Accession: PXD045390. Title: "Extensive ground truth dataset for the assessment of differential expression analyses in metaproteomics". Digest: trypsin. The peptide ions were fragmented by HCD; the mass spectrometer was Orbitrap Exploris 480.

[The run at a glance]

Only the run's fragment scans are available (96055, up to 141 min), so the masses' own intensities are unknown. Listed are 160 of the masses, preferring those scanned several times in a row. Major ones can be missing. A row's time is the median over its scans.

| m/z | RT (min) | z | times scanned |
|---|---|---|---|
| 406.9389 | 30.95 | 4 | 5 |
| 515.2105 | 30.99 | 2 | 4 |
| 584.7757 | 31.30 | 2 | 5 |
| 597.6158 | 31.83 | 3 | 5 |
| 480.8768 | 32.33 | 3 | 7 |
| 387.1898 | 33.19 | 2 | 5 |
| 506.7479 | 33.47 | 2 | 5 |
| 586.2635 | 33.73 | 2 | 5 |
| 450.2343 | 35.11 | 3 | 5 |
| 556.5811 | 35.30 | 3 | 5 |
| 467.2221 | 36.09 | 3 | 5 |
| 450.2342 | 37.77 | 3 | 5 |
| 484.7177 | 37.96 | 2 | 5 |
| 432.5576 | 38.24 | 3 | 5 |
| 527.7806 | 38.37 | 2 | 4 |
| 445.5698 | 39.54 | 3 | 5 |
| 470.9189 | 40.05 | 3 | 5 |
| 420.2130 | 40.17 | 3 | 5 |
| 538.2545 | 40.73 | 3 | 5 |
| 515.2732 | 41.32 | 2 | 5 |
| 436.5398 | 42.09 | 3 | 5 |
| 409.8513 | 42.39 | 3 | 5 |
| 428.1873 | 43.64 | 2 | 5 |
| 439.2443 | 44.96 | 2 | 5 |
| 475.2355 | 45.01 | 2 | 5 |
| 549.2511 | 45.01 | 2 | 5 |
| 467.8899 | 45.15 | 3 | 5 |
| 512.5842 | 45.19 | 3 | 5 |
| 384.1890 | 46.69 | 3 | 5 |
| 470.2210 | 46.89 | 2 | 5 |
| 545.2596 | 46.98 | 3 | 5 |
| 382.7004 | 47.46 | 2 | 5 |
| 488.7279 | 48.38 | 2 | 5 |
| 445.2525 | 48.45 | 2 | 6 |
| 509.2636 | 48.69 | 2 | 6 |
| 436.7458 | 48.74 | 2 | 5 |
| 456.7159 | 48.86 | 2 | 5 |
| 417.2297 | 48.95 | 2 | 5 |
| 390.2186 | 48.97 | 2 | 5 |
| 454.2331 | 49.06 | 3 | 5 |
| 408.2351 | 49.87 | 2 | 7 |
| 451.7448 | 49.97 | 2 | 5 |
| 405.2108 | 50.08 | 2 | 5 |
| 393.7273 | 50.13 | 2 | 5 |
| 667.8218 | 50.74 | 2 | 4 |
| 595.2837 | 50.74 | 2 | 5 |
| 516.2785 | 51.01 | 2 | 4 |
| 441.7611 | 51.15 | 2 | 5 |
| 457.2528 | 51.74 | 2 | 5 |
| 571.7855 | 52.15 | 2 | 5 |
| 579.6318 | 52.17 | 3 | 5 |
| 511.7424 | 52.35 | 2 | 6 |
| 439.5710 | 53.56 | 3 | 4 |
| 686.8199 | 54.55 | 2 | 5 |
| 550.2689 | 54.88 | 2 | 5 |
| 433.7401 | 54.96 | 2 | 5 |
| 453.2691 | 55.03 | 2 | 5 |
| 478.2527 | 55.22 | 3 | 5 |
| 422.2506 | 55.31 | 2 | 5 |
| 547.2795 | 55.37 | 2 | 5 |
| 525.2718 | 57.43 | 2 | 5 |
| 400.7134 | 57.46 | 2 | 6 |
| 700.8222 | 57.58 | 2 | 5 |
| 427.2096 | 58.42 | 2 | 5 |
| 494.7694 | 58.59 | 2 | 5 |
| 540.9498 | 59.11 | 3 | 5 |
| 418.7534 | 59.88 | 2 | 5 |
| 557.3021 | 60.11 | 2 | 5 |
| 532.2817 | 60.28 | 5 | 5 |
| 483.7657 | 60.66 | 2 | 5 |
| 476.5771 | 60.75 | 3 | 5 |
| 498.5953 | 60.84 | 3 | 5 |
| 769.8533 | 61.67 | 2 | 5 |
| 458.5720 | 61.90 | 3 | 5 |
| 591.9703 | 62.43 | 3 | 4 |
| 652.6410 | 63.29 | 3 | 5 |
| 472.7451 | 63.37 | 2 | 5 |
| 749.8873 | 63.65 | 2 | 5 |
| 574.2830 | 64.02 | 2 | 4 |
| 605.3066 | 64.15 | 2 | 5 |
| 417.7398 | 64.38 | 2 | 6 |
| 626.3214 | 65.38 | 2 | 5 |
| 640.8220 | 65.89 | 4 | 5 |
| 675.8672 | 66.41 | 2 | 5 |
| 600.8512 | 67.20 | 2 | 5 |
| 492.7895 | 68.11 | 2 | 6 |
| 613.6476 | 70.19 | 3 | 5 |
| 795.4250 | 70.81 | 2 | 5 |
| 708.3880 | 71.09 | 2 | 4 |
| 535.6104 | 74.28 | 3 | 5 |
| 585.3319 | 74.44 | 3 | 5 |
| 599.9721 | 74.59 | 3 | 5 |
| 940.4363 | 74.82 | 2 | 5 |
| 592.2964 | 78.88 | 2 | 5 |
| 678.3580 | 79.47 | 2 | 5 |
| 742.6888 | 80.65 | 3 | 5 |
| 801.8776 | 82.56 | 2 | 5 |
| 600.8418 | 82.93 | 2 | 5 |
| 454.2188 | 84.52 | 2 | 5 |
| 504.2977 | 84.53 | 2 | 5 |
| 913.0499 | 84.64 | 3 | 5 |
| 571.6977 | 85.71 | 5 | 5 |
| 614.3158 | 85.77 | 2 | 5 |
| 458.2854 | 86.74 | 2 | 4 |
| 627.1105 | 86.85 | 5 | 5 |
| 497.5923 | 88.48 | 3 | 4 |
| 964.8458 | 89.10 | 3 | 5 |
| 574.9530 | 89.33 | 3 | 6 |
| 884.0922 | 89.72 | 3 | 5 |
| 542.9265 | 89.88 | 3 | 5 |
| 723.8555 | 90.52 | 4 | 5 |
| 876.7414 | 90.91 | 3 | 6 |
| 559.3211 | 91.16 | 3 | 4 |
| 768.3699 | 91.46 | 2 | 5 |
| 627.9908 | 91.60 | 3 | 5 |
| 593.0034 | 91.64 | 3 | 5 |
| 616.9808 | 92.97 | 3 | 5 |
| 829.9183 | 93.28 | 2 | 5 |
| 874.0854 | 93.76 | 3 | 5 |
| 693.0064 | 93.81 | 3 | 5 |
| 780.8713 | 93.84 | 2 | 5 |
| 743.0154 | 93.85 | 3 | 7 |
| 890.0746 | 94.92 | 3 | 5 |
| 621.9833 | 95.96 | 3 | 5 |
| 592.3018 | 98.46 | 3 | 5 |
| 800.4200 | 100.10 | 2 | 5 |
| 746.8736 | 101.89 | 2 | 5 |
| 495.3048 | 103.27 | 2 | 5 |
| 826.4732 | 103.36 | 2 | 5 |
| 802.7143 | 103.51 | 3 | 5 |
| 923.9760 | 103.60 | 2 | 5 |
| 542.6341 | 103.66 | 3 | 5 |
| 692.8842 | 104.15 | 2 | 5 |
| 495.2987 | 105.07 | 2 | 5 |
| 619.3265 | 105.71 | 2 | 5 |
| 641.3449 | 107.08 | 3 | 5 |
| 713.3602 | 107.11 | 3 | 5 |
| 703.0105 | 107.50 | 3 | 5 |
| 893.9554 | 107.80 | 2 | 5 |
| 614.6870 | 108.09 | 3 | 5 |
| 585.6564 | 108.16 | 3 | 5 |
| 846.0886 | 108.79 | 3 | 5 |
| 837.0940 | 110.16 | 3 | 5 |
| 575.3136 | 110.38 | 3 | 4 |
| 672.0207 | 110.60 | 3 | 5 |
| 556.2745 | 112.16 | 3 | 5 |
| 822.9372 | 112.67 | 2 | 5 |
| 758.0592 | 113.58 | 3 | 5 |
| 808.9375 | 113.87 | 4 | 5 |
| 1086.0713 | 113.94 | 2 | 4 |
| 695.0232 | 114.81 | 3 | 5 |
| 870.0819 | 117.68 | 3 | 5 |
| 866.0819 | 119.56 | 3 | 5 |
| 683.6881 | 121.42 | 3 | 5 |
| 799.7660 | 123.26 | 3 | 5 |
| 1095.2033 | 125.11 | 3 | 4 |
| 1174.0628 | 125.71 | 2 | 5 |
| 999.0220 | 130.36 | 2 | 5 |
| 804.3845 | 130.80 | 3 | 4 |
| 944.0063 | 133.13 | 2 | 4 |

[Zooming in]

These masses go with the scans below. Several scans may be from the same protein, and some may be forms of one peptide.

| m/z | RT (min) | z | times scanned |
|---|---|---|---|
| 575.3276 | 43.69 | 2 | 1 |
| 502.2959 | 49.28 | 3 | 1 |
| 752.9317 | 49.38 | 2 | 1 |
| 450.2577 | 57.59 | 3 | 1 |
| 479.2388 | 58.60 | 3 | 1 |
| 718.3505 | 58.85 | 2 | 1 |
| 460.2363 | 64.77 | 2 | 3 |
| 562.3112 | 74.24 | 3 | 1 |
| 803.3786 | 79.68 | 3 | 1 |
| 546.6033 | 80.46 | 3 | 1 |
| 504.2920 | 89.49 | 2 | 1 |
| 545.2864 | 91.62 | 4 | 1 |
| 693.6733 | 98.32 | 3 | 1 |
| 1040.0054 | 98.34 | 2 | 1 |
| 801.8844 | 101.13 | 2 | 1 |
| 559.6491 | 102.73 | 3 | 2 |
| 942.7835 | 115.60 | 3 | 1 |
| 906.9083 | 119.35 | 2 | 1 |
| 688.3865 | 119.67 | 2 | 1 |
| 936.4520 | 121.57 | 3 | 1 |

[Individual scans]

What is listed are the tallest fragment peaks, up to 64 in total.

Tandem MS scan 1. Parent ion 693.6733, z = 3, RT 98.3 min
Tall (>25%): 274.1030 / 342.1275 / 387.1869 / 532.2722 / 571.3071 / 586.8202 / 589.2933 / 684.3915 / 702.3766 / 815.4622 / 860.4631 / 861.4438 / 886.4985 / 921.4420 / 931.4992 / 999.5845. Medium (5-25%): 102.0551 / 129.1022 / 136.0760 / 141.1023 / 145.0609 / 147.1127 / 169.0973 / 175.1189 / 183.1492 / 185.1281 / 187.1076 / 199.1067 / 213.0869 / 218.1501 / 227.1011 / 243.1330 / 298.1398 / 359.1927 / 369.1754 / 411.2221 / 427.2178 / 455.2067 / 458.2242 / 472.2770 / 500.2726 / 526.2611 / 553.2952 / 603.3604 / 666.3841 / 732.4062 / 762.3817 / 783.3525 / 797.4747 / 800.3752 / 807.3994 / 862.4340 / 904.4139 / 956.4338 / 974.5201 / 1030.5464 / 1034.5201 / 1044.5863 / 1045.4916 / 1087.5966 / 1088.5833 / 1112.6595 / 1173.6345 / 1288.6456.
Fragment ions: 147.1127: y1 +K, 218.1501: y2 +A, 807.3994: y7, 921.4420: y8 +N, 1034.5201: y9 +I, 458.2242: b5, 800.3752: b8 +DNL, 129.1022: y1-H2O, 904.4139: y8-NH3, 783.3525: b8-NH3, 956.4338: b10-H2O, 102.0551: imm(E)
Possible identities:
1) AGSELDNLSSAINDQQAFAK (prob. 90%)
Source protein: Cobaltochelatase subunit CobT (A4A59_01090, A0A154IM59, Rhizobium leguminosarum)
Probably mixed in: SGELIALLGPSGSGK, charge 2, m/z 693.38; its peaks: 145.0609: b2, 274.1030: b3, 387.1869: b4, 500.2726: b5, 532.2722: y6, 571.3071: b6, 589.2933: y7, 684.3915: b7, 702.3766: y8, 797.4747: b8, 815.4622: y9, 886.4985: y10, 999.5845: y11, 1112.6595: y12

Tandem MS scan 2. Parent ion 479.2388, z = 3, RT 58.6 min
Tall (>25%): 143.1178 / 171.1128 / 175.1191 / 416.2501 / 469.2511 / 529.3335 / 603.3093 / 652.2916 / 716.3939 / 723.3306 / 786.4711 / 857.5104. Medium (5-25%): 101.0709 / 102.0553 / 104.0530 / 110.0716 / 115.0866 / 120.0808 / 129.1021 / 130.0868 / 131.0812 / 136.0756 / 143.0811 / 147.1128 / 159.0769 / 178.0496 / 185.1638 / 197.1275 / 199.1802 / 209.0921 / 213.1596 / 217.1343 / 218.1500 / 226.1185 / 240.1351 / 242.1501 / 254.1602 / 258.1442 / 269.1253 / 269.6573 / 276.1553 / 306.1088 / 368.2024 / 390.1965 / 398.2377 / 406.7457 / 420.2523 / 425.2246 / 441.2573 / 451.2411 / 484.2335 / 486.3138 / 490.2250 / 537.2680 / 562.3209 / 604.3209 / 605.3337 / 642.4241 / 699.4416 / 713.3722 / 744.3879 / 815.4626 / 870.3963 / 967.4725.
Fragment ions: 147.1128: y1 +K, 276.1553: y2 +E, 390.1965: y3 +N, 537.2680: y4 +F, 652.2916: y5 +D, 723.3306: y6 +A, 870.3963: y7 +F, 484.2335: y8^2 +P, 254.1602: b2 +RP, 368.2024: b3 +N, 469.2511: b4 +T, 713.3722: b6 +PF, 129.1021: y1-H2O, 130.0868: y1-NH3, 258.1442: y2-H2O, 451.2411: b4-H2O, 441.2573: a4, 102.0553: imm(E), 120.0808: imm(F)
Possible identities:
1) RPNTPFADFNEK (prob. 99%)
Source protein: Cobaltochelatase subunit CobT (A4A59_01090, A0A154IM59, Rhizobium leguminosarum)
Probably mixed in: VASGILPTAK, charge 2, m/z 478.79; its peaks: 171.1128: b2, 218.1500: y2, 416.2501: y4, 529.3335: y5, 699.4416: y7, 786.4711: y8, 857.5104: y9

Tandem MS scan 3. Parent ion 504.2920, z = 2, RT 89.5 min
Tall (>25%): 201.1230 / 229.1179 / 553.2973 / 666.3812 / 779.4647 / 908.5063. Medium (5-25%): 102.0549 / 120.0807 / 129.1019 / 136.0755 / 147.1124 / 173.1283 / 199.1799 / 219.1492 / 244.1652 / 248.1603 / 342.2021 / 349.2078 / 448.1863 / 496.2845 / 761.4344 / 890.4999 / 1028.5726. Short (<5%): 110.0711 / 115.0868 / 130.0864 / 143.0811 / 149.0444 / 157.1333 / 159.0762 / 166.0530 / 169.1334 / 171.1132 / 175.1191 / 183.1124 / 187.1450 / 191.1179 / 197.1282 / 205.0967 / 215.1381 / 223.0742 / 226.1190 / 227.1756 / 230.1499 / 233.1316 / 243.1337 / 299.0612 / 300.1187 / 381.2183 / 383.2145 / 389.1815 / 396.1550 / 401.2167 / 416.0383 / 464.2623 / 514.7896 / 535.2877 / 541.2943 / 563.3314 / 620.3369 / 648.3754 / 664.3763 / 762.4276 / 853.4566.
Fragment ions: 147.1124: y1 +K, 248.1603: y2 +T, 349.2078: y3 +T, 553.2973: y5 +GF, 666.3812: y6 +L, 779.4647: y7 +I, 908.5063: y8 +E, 229.1179: b2 +VE, 342.2021: b3 +I, 129.1019: y1-H2O, 130.0864: y1-NH3, 230.1499: y2-H2O, 535.2877: y5-H2O, 648.3754: y6-H2O, 890.4999: y8-H2O, 201.1230: a2, 171.1132: int LG, 199.1799: int IL-CO, 205.0967: int GF, 215.1381: int EI-CO, 227.1756: int IL, 243.1337: int EI, 102.0549: imm(E), 120.0807: imm(F)
Possible identities:
1) VEILGFTTK (prob. 99%)
Source protein: Cobaltochelatase subunit CobT (A4A59_01090, A0A154IM59, Rhizobium leguminosarum)

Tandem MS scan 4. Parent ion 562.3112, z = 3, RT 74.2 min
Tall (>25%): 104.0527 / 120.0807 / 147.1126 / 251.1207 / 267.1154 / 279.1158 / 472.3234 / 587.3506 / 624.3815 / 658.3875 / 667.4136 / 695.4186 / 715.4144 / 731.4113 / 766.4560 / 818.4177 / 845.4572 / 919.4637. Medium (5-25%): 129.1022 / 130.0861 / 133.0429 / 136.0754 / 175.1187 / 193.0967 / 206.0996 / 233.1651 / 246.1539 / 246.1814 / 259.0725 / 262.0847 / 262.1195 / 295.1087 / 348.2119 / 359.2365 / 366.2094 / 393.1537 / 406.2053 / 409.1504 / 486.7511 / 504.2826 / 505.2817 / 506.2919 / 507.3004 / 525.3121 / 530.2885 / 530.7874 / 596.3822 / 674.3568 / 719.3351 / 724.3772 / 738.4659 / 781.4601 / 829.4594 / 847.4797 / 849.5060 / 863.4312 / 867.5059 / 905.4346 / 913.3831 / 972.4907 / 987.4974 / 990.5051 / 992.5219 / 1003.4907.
Fragment ions: 175.1187: y1 +R, 246.1539: y2 +A, 359.2365: y3 +L, 472.3234: y4 +I, 587.3506: y5 +D, 658.3875: y6 +A, 818.4177: y7 +C[Carbamidomethyl], 919.4637: y8 +T, 990.5051: y9 +A, 525.3121: b5, 624.3815: b6 +V, 695.4186: b7 +A, 348.2119: b7^2, 766.4560: b8 +A, 867.5059: b9 +T, 972.4907: y9-H2O, 486.7511: y9-H2O^2, 507.3004: b5-H2O, 738.4659: a8, 133.0429: imm(C(cam))
Possible identities:
1) GRPITVAATC[Carbamidomethyl]ADILAR (prob. 99%)
Source protein: Cobaltochelatase subunit CobT (A4A59_01090, A0A154IM59, Rhizobium leguminosarum)

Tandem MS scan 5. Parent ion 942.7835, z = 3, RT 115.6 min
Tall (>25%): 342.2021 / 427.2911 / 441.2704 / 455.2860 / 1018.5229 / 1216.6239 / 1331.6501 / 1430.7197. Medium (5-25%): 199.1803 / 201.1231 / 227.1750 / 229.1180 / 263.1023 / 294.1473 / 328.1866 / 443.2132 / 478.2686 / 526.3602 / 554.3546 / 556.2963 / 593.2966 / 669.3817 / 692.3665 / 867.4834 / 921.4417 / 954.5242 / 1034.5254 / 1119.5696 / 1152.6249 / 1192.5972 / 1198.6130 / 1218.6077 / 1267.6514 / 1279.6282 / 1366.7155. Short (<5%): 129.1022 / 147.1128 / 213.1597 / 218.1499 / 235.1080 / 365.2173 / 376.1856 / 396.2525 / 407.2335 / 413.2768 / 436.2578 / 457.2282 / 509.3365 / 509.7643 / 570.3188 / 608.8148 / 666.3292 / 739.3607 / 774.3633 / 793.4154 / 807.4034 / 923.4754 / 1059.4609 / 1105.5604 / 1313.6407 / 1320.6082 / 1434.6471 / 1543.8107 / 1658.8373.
Compared with scan 1, this peptide measures about 747.33 Da heavier. Shared peaks include that scan's y1, y2, y7, y8 and y9.
Fragment ions: 147.1128: y1 +K, 218.1499: y2 +A, 365.2173: y3 +F, 436.2578: y4 +A, 692.3665: y6 +QQ, 807.4034: y7 +D, 921.4417: y8 +N, 1034.5254: y9 +I, 1105.5604: y10 +A, 1192.5972: y11 +S, 1279.6282: y12 +S, 263.1023: b2 +DF, 376.1856: b3 +I, 1320.6082: b12, 1434.6471: b13 +N, 774.3633: b14^2 +L, 129.1022: y1-H2O, 201.1231: y2-NH3, 235.1080: a2
Possible identities:
1) DFIEDKAGSELDNLSSAINDQQAFAK (prob. 90%)
Source protein: Cobaltochelatase subunit CobT (A4A59_01090, A0A154IM59, Rhizobium leguminosarum)
Probably mixed in: LLDIVDPTPQTVDALM[Oxidation]K, charge 2, m/z 943.00; its peaks: 227.1750: b2, 294.1473: y2, 342.2021: b3, 407.2335: y3, 455.2860: b4, 478.2686: y4, 554.3546: b5, 593.2966: y5, 669.3817: b6, 793.4154: y7, 867.4834: b8, 1018.5229: y9, 1119.5696: y10, 1216.6239: y11, 1331.6501: y12, 1430.7197: y13, 1543.8107: y14, 1658.8373: y15

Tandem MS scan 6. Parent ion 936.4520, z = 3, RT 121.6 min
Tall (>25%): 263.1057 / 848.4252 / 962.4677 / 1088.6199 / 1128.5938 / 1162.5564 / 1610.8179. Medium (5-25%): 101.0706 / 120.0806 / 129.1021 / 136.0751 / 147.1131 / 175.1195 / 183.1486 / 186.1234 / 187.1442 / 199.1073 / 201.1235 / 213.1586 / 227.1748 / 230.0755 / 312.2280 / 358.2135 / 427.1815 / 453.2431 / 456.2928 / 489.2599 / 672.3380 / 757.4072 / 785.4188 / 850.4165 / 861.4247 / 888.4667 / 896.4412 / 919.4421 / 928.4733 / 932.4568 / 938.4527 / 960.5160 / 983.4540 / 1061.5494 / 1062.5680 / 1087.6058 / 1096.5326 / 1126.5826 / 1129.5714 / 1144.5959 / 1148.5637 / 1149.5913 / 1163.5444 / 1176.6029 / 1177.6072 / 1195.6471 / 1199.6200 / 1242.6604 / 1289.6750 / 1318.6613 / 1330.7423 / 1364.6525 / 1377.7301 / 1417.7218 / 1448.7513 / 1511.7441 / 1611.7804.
Fragment ions: 175.1195: y1 +R, 848.4252: y7, 962.4677: y8 +N, 1061.5494: y9 +V, 1148.5637: y10 +S, 938.4527: y17^2, 227.1748: b2 +IL, 358.2135: b3 +M, 489.2599: b4 +M, 861.4247: b8, 932.4568: b9 +A, 1128.5938: b11 +PV, 427.1815: int PVDD, 136.0751: imm(Y)
Possible identities:
1) ILMMISDGAPVDDSTLSVNPGNYLER (prob. 90%)
Source protein: Cobaltochelatase subunit CobT (A4A59_01090, A0A154IM59, Rhizobium leguminosarum)

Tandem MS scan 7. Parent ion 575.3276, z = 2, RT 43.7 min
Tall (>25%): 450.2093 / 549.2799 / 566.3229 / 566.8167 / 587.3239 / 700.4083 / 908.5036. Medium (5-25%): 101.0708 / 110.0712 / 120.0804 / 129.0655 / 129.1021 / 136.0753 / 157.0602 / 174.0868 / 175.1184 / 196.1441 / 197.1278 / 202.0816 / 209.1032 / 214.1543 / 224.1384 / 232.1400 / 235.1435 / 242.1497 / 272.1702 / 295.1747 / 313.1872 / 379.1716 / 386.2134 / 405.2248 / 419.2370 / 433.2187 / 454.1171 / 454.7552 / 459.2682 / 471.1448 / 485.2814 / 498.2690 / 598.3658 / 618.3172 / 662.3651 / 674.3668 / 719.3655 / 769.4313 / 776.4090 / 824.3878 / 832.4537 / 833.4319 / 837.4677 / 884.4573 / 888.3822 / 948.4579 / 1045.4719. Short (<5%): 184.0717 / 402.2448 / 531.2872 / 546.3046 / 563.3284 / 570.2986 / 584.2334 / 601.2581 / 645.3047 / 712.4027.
Fragment ions: 175.1184: y1 +R, 232.1400: y2 +G, 402.2448: y4 +AV, 459.2682: y5 +G, 587.3239: y6 +Q, 700.4083: y7 +L, 837.4677: y8 +H, 419.2370: y8^2, 908.5036: y9 +A, 454.7552: y9^2, 242.1497: b2 +QL, 313.1872: b3 +A, 563.3284: b5 +HL, 570.2986: y6-NH3, 224.1384: b2-H2O, 295.1747: b3-H2O, 433.2187: b4-NH3, 546.3046: b5-NH3, 674.3668: b6-NH3, 101.0708: a1, 214.1543: a2, 566.3229: p-H2O^2, 566.8167: p-NH3^2, 129.0655: int GA, 209.1032: int AH, 110.0712: imm(H)
Possible identities:
1) QLAHLQGAVGR (prob. 99%)
Source protein: Cobaltochelatase subunit CobT (A4A59_01090, A0A154IM59, Rhizobium leguminosarum)
Probably mixed in: NSDGNLVAM[Oxidation]GR, charge 2, m/z 575.27; its peaks: 202.0816: b2, 379.1716: y3, 450.2093: y4, 549.2799: y5, 601.2581: b6, 662.3651: y6, 776.4090: y7, 833.4319: y8, 948.4579: y9

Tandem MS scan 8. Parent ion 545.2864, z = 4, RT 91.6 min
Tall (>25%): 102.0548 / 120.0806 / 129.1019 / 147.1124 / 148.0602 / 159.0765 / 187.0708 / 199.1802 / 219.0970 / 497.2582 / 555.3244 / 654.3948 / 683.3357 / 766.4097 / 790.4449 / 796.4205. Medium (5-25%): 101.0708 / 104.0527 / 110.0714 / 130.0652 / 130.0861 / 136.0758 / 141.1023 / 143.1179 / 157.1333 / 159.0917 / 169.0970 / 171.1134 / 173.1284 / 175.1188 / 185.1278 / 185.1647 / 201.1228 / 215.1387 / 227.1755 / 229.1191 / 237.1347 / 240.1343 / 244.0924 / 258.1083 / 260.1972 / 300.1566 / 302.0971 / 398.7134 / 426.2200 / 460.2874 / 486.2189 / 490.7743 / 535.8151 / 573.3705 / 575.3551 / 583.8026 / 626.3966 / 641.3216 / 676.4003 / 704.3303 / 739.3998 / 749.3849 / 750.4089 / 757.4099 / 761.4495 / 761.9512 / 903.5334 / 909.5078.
Fragment ions: 175.1188: y1 +R, 426.2200: y3 +HN, 497.2582: y4 +A, 683.3357: y5 +W, 796.4205: y6 +I, 398.7134: y6^2, 909.5078: y7 +L, 490.7743: y8^2 +A, 583.8026: y10^2 +GE, 641.3216: y11^2 +D, 187.0708: b2 +EG, 300.1566: b3 +L, 766.4097: b7-H2O, 739.3998: b14-H2O^2, 102.0548: a1, 159.0765: a2, 258.1083: int GEA, 302.0971: int DGE, 110.0714: imm(H), 159.0917: imm(W)
Possible identities:
1) EGLLKENIDGEALIWAHNR (prob. 99%)
Source protein: Cobaltochelatase subunit CobT (A4A59_01090, A0A154IM59, Rhizobium leguminosarum)
Probably mixed in: DALNTPAFLK, charge 2, m/z 545.30; its peaks: 147.1124: y1, 260.1972: y2, 575.3551: y5, 676.4003: y6, 790.4449: y7, 903.5334: y8

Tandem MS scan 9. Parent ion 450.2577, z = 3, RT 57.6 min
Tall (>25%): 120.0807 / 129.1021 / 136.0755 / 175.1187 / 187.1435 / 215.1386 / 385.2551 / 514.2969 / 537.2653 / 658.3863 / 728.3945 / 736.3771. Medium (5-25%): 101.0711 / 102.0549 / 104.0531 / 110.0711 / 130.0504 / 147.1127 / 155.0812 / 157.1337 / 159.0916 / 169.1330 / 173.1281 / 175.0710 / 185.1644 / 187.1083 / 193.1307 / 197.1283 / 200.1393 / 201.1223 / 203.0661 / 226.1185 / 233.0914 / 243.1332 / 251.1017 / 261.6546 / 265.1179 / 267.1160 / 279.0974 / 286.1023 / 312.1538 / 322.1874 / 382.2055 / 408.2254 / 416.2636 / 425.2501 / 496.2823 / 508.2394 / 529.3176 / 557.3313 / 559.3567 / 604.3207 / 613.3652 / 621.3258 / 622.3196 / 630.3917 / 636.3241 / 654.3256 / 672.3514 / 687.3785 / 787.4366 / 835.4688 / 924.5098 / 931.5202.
Fragment ions: 175.1187: y1 +R, 385.2551: y3 +PL, 193.1307: y3^2, 514.2969: y4 +E, 613.3652: y5 +V, 728.3945: y6 +D, 924.5098: y8 +PV, 200.1393: b2 +AK, 425.2501: b5 +PGA, 261.6546: b6^2 +P, 835.4688: b9 +VDV, 496.2823: y4-H2O, 408.2254: b5-NH3, 226.1185: int PGA, 312.1538: int PVD, 537.2653: int PGAPVD, 102.0549: imm(E)
Possible identities:
1) AKPGAPVDVEPLR (prob. 99%)
Source protein: Cobaltochelatase subunit CobT (A4A59_01090, A0A154IM59, Rhizobium leguminosarum)

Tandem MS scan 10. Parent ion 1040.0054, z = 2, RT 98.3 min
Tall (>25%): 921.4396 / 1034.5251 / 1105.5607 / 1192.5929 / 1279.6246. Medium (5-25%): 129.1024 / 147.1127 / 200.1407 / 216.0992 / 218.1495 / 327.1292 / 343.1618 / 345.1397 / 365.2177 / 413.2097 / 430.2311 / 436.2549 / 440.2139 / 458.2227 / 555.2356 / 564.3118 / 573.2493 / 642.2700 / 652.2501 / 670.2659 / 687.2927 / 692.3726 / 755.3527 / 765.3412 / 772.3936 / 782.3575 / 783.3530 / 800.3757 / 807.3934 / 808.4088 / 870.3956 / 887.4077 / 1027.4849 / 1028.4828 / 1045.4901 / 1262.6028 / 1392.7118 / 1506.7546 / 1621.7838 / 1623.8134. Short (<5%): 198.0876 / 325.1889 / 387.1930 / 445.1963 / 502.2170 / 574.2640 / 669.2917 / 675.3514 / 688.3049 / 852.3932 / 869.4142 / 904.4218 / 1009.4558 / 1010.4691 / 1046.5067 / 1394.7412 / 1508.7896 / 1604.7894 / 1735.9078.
Same neutral mass as scan 1, at another charge and at about the same time. The peaks in common include that scan's b5, b8, y1, y2, y7, y8 and y9.
Fragment ions: 147.1127: y1 +K, 218.1495: y2 +A, 365.2177: y3 +F, 436.2549: y4 +A, 564.3118: y5 +Q, 692.3726: y6 +Q, 807.3934: y7 +D, 921.4396: y8 +N, 1034.5251: y9 +I, 1105.5607: y10 +A, 1192.5929: y11 +S, 1279.6246: y12 +S, 1392.7118: y13 +L, 1506.7546: y14 +N, 1621.7838: y15 +D, 216.0992: b3 +AGS, 345.1397: b4 +E, 458.2227: b5 +L, 573.2493: b6 +D, 687.2927: b7 +N, 800.3757: b8 +L, 887.4077: b9 +S, 129.1024: y1-H2O, 200.1407: y2-H2O, 675.3514: y6-NH3, 904.4218: y8-NH3, 1262.6028: y12-NH3, 198.0876: b3-H2O, 327.1292: b4-H2O, 440.2139: b5-H2O, 555.2356: b6-H2O, 670.2659: b7-NH3, 783.3530: b8-NH3, 430.2311: a5, 343.1618: int LDN
Possible identities:
1) AGSELDNLSSAINDQQAFAK (prob. 99%)
Source protein: Cobaltochelatase subunit CobT (A4A59_01090, A0A154IM59, Rhizobium leguminosarum)

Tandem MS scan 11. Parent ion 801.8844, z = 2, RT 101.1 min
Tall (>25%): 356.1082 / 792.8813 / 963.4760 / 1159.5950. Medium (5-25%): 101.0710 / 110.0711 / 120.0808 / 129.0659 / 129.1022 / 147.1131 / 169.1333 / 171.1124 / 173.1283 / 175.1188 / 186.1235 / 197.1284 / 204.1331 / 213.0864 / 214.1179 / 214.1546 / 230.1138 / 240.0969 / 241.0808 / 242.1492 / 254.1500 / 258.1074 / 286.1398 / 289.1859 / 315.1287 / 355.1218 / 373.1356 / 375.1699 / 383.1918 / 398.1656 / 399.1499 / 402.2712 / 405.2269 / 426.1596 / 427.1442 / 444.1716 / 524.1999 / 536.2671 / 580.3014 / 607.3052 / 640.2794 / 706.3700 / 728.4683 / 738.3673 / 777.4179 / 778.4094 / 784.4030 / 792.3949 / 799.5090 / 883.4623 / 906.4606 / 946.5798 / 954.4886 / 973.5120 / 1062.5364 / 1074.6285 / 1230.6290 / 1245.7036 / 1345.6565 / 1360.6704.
Fragment ions: 175.1188: y1 +R, 405.2269: y3 +MV, 536.2671: y4 +M, 607.3052: y5 +A, 706.3700: y6 +V, 777.4179: y7 +A, 906.4606: y8 +E, 963.4760: y9 +G, 1062.5364: y10 +V, 1159.5950: y11 +P, 580.3014: y11^2, 1230.6290: y12 +A, 1345.6565: y13 +D, 258.1074: b2 +QE, 373.1356: b3 +D, 444.1716: b4 +A, 240.0969: b2-H2O, 241.0808: b2-NH3, 355.1218: b3-H2O, 356.1082: b3-NH3, 426.1596: b4-H2O, 427.1442: b4-NH3, 524.1999: b5-NH3, 101.0710: a1, 230.1138: a2, 792.8813: p-H2O^2, 169.1333: int PV-CO, 171.1124: int AV, 197.1284: int PV, 242.1492: int AVA, 254.1500: int PVG, 286.1398: int VGE, 383.1918: int DAPV
Possible identities:
1) QEDAPVGEAVAMMVR (prob. 99%)
Source protein: Cobaltochelatase subunit CobT (A4A59_01090, A0A154IM59, Rhizobium leguminosarum)
Probably mixed in: ETQGNQFAALAAIAAK, charge 2, m/z 802.43; its peaks: 147.1131: y1, 289.1859: y3, 402.2712: y4, 728.4683: y8, 1074.6285: y11

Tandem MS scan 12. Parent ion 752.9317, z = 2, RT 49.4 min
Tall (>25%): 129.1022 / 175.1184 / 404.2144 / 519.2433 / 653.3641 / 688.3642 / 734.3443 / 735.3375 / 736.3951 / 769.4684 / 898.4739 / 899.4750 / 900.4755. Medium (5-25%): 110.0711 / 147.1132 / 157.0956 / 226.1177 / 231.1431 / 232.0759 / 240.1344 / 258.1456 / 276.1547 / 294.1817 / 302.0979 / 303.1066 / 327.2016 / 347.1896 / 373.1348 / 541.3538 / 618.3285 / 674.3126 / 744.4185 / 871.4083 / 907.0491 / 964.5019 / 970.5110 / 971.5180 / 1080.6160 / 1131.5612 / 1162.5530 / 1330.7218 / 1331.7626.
Compared with scan 9, the neutral mass is about 156.10 Da heavier. The peaks in common include scan 9's y1. Shifted by that mass: scan 9's y3 to 541.3538 (y4 here), y5 to 769.4684 (y6 here), y8 to 1080.6160 (y9 here).
Fragment ions: 175.1184: y1 +R, 541.3538: y4 +PLR, 769.4684: y6 +VE, 1080.6160: y9 +PVD, 653.3641: y12^2 +PGA, 736.3951: b8, 964.5019: b10 +VE, 1330.7218: b13 +PLR, 744.4185: p-NH3^2, 226.1177: int PGA
Possible identities:
1) AKPGAPVDVEPLRR (prob. 75%)
Source protein: Cobaltochelatase subunit CobT (A4A59_01090, A0A154IM59, Rhizobium leguminosarum), if the peptide is right

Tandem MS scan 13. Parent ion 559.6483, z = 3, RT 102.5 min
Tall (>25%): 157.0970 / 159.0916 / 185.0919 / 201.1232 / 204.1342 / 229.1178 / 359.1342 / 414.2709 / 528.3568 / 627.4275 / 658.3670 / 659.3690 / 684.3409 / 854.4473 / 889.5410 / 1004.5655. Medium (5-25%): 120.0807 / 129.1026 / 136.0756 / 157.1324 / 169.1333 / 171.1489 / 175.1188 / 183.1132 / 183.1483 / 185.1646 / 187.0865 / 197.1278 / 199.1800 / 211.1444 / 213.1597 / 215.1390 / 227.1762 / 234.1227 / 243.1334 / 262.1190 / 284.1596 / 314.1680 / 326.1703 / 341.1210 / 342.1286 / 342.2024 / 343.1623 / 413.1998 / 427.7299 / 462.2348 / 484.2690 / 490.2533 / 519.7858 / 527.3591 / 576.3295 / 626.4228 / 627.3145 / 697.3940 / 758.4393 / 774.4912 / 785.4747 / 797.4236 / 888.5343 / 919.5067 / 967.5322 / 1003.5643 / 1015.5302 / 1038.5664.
Fragment ions: 175.1188: y1 +R, 627.3145: y5, 314.1680: y5^2, 684.3409: y6 +G, 797.4236: y7 +I, 854.4473: y8 +G, 427.7299: y8^2, 967.5322: y9 +I, 484.2690: y9^2, 1038.5664: y10 +A, 519.7858: y10^2, 576.3295: y11^2 +L, 697.3940: y13^2 +EL, 185.0919: b2 +SP, 284.1596: b3 +V, 413.1998: b4 +E, 157.0970: a2, 326.1703: int PVE, 342.2024: int VEL
Possible identities:
1) SPVELLAIGIGHDVTR (prob. 99%)
Source protein: Cobaltochelatase subunit CobT (A4A59_01090, A0A154IM59, Rhizobium leguminosarum)

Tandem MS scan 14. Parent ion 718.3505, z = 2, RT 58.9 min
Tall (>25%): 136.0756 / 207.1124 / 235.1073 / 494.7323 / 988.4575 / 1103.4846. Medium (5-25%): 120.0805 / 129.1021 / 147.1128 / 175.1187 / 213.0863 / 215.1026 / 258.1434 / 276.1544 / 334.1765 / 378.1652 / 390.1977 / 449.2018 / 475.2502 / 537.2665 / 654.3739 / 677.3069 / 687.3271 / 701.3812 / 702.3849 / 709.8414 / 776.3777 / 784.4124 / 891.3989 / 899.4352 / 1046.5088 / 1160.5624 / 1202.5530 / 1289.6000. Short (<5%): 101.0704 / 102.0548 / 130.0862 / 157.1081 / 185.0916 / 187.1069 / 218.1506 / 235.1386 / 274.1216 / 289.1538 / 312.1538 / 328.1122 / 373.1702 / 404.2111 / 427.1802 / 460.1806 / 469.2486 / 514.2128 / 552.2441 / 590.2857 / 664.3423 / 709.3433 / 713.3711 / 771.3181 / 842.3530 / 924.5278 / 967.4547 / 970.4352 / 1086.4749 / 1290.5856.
Same neutral mass as scan 2, in a different charge state and at about the same time. Recurring here: that scan's b4, b6, y1, y2, y3 and y4.
Fragment ions: 147.1128: y1 +K, 276.1544: y2 +E, 390.1977: y3 +N, 537.2665: y4 +F, 967.4547: y8, 469.2486: b4, 713.3711: b6 +PF, 784.4124: b7 +A, 899.4352: b8 +D, 1046.5088: b9 +F, 1160.5624: b10 +N, 1289.6000: b11 +E, 129.1021: y1-H2O, 130.0862: y1-NH3, 258.1434: y2-H2O, 373.1702: y3-NH3, 709.3433: p-H2O^2, 709.8414: p-NH3^2, 102.0548: imm(E), 120.0805: imm(F)
Possible identities:
1) RPNTPFADFNEK (prob. 99%)
Source protein: Cobaltochelatase subunit CobT (A4A59_01090, A0A154IM59, Rhizobium leguminosarum)
Probably mixed in: AYVDPDVSDAGEAK, charge 2, m/z 718.83; its peaks: 218.1506: y2, 235.1073: b2, 334.1765: b3, 404.2111: y4, 449.2018: b4, 475.2502: y5, 677.3069: y7, 776.3777: y8, 891.3989: y9, 988.4575: y10, 1103.4846: y11, 1202.5530: y12

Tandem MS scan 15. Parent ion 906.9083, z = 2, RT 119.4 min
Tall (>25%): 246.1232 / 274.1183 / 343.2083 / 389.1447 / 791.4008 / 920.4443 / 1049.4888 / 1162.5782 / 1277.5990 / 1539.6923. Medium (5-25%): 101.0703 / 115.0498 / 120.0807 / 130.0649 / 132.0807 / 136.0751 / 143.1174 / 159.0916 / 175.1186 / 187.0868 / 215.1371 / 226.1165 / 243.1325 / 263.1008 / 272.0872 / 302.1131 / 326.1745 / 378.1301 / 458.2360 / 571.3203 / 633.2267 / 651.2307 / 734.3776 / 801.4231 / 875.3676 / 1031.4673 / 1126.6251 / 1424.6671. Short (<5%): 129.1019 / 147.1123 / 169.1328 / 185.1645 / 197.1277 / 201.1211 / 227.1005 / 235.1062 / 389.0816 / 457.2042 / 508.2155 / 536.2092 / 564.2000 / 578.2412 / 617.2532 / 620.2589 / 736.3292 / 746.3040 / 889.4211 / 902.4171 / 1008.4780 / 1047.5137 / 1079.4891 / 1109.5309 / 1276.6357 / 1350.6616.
Fragment ions: 175.1186: y1 +R, 343.2083: y3 +PA, 458.2360: y4 +D, 571.3203: y5 +L, 734.3776: y6 +Y, 791.4008: y7 +G, 920.4443: y8 +E, 1049.4888: y9 +E, 1162.5782: y10 +L, 1277.5990: y11 +D, 1424.6671: y12 +F, 1539.6923: y13 +D, 274.1183: b2 +SW, 389.1447: b3 +D, 536.2092: b4 +F, 633.2267: b5-H2O, 246.1232: a2, 508.2155: a4, 215.1371: int LE-CO, 235.1062: int DF-CO, 243.1325: int LE, 263.1008: int DF, 302.1131: int WD, 378.1301: int DFD, 120.0807: imm(F), 136.0751: imm(Y), 159.0916: imm(W)
Possible identities:
1) SWDFDLEEGYLDPAR (prob. 99%)
Source protein: Cobaltochelatase subunit CobT (A4A59_01090, A0A154IM59, Rhizobium leguminosarum)

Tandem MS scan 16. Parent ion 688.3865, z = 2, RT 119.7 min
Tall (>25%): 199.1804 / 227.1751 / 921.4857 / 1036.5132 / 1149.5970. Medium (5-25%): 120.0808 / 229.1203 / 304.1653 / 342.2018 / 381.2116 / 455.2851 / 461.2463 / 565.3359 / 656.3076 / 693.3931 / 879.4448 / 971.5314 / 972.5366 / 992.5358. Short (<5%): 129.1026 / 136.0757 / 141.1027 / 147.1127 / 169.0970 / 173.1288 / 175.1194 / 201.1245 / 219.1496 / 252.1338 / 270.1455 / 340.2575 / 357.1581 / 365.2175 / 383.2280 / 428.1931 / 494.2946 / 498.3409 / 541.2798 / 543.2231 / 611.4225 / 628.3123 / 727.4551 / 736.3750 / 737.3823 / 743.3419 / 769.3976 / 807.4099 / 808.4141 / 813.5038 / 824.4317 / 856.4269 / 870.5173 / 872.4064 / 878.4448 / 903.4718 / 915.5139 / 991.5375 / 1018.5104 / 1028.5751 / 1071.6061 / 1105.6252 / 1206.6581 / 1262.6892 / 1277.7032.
Fragment ions: 147.1127: y1 +K, 381.2116: y3 +SF, 494.2946: y4 +L, 565.3359: y5 +A, 693.3931: y6 +Q, 824.4317: y7 +M, 921.4857: y8 +P, 461.2463: y8^2, 1036.5132: y9 +D, 1149.5970: y10 +I, 1262.6892: y11 +I, 227.1751: b2 +II, 340.2575: b3 +I, 455.2851: b4 +D, 129.1026: y1-H2O, 807.4099: y7-NH3, 903.4718: y8-H2O, 1018.5104: y9-H2O, 199.1804: a2, 173.1288: int LS-CO, 201.1245: int LS, 229.1203: int ID, 342.2018: int IID, 357.1581: int PMQ, 428.1931: int PMQA, 541.2798: int PMQAL, 628.3123: int PMQALS, 120.0808: imm(F)
Possible identities:
1) IIIDPMQALSFK (prob. 99%)
Source protein: Cobaltochelatase subunit CobT (A4A59_01090, A0A154IM59, Rhizobium leguminosarum)
Probably mixed in: VGFVGGMDIPLIR, charge 2, m/z 687.38; its peaks: 175.1194: y1, 304.1653: b3, 498.3409: y4, 611.4225: y5, 971.5314: y9

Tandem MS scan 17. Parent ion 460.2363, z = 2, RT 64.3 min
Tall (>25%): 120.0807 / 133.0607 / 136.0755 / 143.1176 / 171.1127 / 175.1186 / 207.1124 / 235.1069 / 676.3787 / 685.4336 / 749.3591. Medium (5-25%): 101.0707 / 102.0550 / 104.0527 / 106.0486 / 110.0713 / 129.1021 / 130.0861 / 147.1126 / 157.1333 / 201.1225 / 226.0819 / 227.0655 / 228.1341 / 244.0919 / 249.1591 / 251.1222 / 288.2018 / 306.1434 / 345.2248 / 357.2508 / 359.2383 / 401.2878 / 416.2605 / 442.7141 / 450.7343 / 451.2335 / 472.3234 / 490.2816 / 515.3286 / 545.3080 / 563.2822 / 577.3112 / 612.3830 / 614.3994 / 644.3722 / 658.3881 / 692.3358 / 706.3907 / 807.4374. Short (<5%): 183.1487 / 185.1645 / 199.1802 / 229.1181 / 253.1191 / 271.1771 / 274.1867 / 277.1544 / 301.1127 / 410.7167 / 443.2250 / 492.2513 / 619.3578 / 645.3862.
Fragment ions: 175.1186: y1 +R, 288.2018: y2 +L, 359.2383: y3 +A, 490.2816: y4 +M, 577.3112: y5 +S, 692.3358: y6 +D, 749.3591: y7 +G, 171.1127: b2 +GL, 228.1341: b3 +G, 271.1771: y2-NH3, 143.1176: a2, 451.2335: p-H2O^2, 104.0527: imm(M)
Possible identities:
1) GLGDSMALR (prob. 99%)
Source protein: Cobaltochelatase subunit CobT (A4A59_01090, A0A154IM59, Rhizobium leguminosarum)
Probably mixed in: AYAVVQLR, charge 2, m/z 460.27; its peaks: 235.1069: b2, 306.1434: b3, 416.2605: y3, 515.3286: y4, 614.3994: y5, 685.4336: y6

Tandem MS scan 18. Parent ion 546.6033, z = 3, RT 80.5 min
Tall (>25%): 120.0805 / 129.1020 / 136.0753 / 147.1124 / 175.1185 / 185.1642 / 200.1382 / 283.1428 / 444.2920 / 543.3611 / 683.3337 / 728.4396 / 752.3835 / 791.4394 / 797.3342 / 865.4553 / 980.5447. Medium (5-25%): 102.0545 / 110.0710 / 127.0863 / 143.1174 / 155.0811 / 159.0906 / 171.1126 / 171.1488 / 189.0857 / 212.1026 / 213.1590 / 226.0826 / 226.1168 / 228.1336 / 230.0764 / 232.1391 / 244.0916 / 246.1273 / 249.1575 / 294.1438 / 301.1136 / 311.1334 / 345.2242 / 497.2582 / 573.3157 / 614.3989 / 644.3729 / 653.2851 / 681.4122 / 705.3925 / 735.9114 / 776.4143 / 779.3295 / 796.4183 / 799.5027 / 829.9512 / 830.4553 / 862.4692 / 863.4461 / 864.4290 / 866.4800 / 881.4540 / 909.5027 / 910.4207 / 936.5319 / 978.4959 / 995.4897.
Relative to scan 8, this peptide measures about 540.33 Da lighter. The peaks in common include scan 8's y1, y4, y5, y6 and y7.
Fragment ions: 175.1185: y1 +R, 497.2582: y4 +AHN, 683.3337: y5 +W, 796.4183: y6 +I, 909.5027: y7 +L, 980.5447: y8 +A, 244.0916: b2 +EN, 226.0826: b2-H2O, 102.0545: a1, 110.0710: imm(H), 159.0906: imm(W)
Possible identities:
1) ENIDGEALIWAHNR (prob. 99%)
Source protein: Cobaltochelatase subunit CobT (A4A59_01090, A0A154IM59, Rhizobium leguminosarum)
Probably mixed in: THGEDLSGLNAVVIGR, charge 3, m/z 546.63; its peaks: 232.1391: y2, 345.2242: y3, 444.2920: y4, 543.3611: y5, 614.3989: y6, 653.2851: b6, 728.4396: y7, 910.4207: b9

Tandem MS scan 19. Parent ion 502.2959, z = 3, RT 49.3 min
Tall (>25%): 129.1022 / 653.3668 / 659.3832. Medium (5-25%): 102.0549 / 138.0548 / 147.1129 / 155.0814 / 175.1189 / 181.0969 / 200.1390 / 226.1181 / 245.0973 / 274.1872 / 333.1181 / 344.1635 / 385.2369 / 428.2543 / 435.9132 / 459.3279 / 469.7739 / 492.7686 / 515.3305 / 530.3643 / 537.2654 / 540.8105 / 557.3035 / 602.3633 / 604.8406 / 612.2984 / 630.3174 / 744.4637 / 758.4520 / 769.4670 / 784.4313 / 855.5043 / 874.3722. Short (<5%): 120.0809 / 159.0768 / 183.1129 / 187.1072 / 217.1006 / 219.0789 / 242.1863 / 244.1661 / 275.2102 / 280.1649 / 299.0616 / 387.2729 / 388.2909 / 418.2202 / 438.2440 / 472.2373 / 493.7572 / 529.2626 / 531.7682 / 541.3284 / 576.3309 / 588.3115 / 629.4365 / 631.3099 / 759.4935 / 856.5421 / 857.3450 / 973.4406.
Relative to scan 9, the neutral mass is about 156.11 Da heavier. Shared peaks include scan 9's b2 and y1. Shifted by that mass: that scan's y5 to 769.4670 (y6 here).
Fragment ions: 175.1189: y1 +R, 769.4670: y6, 385.2369: y6^2, 540.8105: y9^2 +PVD, 576.3309: y10^2 +A, 604.8406: y11^2 +G, 653.3668: y12^2 +P, 435.9132: y12^3, 200.1390: b2 +AK, 183.1129: b2-NH3, 280.1649: b3-NH3, 226.1181: int PGA, 537.2654: int PGAPVD, 102.0549: imm(E)
Possible identities:
1) AKPGAPVDVEPLRR (prob. 85%)
Source protein: Cobaltochelatase subunit CobT (A4A59_01090, A0A154IM59, Rhizobium leguminosarum)
Probably mixed in: KDDLGTEDVAALKK, charge 3, m/z 501.61; its peaks: 147.1129: y1, 388.2909: y3, 459.3279: y4, 472.2373: b4, 529.2626: b5, 530.3643: y5, 629.4365: y6, 744.4637: y7, 874.3722: b8, 973.4406: b9

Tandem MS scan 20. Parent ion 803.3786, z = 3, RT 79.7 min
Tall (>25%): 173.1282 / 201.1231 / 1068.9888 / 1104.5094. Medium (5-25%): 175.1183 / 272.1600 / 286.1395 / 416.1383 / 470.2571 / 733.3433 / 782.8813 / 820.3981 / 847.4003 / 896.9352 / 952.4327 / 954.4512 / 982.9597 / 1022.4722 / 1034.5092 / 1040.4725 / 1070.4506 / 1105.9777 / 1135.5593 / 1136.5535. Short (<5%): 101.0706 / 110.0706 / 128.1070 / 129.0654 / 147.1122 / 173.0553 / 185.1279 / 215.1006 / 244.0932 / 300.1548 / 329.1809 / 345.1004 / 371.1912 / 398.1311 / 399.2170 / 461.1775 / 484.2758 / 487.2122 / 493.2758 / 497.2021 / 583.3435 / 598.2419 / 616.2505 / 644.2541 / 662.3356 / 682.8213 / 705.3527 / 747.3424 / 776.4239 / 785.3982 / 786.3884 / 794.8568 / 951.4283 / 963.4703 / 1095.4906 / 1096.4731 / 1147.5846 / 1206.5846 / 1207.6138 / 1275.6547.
Fragment ions: 175.1183: y1 +R, 747.3424: y7, 682.8213: y12^2, 733.3433: y13^2 +T, 782.8813: y14^2 +V, 847.4003: y15^2 +E, 896.9352: y16^2 +V, 954.4512: y17^2 +D, 982.9597: y18^2 +G, 1040.4725: y19^2 +D, 1068.9888: y20^2 +G, 1104.5094: y21^2 +A, 201.1231: b2 +SI, 272.1600: b3 +A, 329.1809: b4 +G, 616.2505: b7 +DGD, 1095.4906: y21-H2O^2, 598.2419: b7-H2O, 173.1282: a2, 101.0706: int AG-CO, 129.0654: int AG, 173.0553: int GD, 185.1279: int IA, 215.1006: int DV, 244.0932: int NE
Possible identities:
1) SIAGDGDVEVTFANERPGMTGER (prob. 99%)
Source protein: Cobaltochelatase subunit CobT (A4A59_01090, A0A154IM59, Rhizobium leguminosarum)

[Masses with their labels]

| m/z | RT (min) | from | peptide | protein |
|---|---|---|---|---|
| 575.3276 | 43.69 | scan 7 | QLAHLQGAVGR | Cobaltochelatase subunit CobT (A0A154IM59) |
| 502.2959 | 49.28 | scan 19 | AKPGAPVDVEPLRR | Cobaltochelatase subunit CobT (A0A154IM59) |
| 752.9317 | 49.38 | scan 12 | AKPGAPVDVEPLRR (uncertain) | Cobaltochelatase subunit CobT (A0A154IM59), if the peptide is right |
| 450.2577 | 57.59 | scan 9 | AKPGAPVDVEPLR | Cobaltochelatase subunit CobT (A0A154IM59) |
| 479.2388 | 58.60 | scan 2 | RPNTPFADFNEK | Cobaltochelatase subunit CobT (A0A154IM59) |
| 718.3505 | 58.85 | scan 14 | RPNTPFADFNEK | Cobaltochelatase subunit CobT (A0A154IM59) |
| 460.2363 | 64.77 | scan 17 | GLGDSMALR | Cobaltochelatase subunit CobT (A0A154IM59) |
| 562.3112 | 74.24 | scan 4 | GRPITVAATC[Carbamidomethyl]ADILAR | Cobaltochelatase subunit CobT (A0A154IM59) |
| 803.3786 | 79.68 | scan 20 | SIAGDGDVEVTFANERPGMTGER | Cobaltochelatase subunit CobT (A0A154IM59) |
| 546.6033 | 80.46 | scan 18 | ENIDGEALIWAHNR | Cobaltochelatase subunit CobT (A0A154IM59) |
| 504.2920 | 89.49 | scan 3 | VEILGFTTK | Cobaltochelatase subunit CobT (A0A154IM59) |
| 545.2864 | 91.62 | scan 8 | EGLLKENIDGEALIWAHNR | Cobaltochelatase subunit CobT (A0A154IM59) |
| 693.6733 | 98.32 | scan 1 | AGSELDNLSSAINDQQAFAK | Cobaltochelatase subunit CobT (A0A154IM59) |
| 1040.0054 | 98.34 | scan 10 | AGSELDNLSSAINDQQAFAK | Cobaltochelatase subunit CobT (A0A154IM59) |
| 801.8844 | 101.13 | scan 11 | QEDAPVGEAVAMMVR | Cobaltochelatase subunit CobT (A0A154IM59) |
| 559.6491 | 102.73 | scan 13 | SPVELLAIGIGHDVTR | Cobaltochelatase subunit CobT (A0A154IM59) |
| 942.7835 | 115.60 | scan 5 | DFIEDKAGSELDNLSSAINDQQAFAK | Cobaltochelatase subunit CobT (A0A154IM59) |
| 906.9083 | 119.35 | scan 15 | SWDFDLEEGYLDPAR | Cobaltochelatase subunit CobT (A0A154IM59) |
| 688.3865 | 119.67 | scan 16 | IIIDPMQALSFK | Cobaltochelatase subunit CobT (A0A154IM59) |
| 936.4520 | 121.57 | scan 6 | ILMMISDGAPVDDSTLSVNPGNYLER | Cobaltochelatase subunit CobT (A0A154IM59) |

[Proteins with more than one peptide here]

- Scans 1, 2, 3, 4, 5, 6, 7, 8, 9, 10, 11, 13, 14, 15, 16, 17, 18, 19 and 20: 17 peptides of Cobaltochelatase subunit CobT (A4A59_01090, A0A154IM59, Rhizobium leguminosarum). These scans cover residues 10-23, 31-53, 73-81, 146-160, 181-206, 302-313, 348-358, 374-388, 392-403, 427-442, 451-459, 510-528, 538-563 and 576-591 of its 633 residues. Scan 12 may belong here too.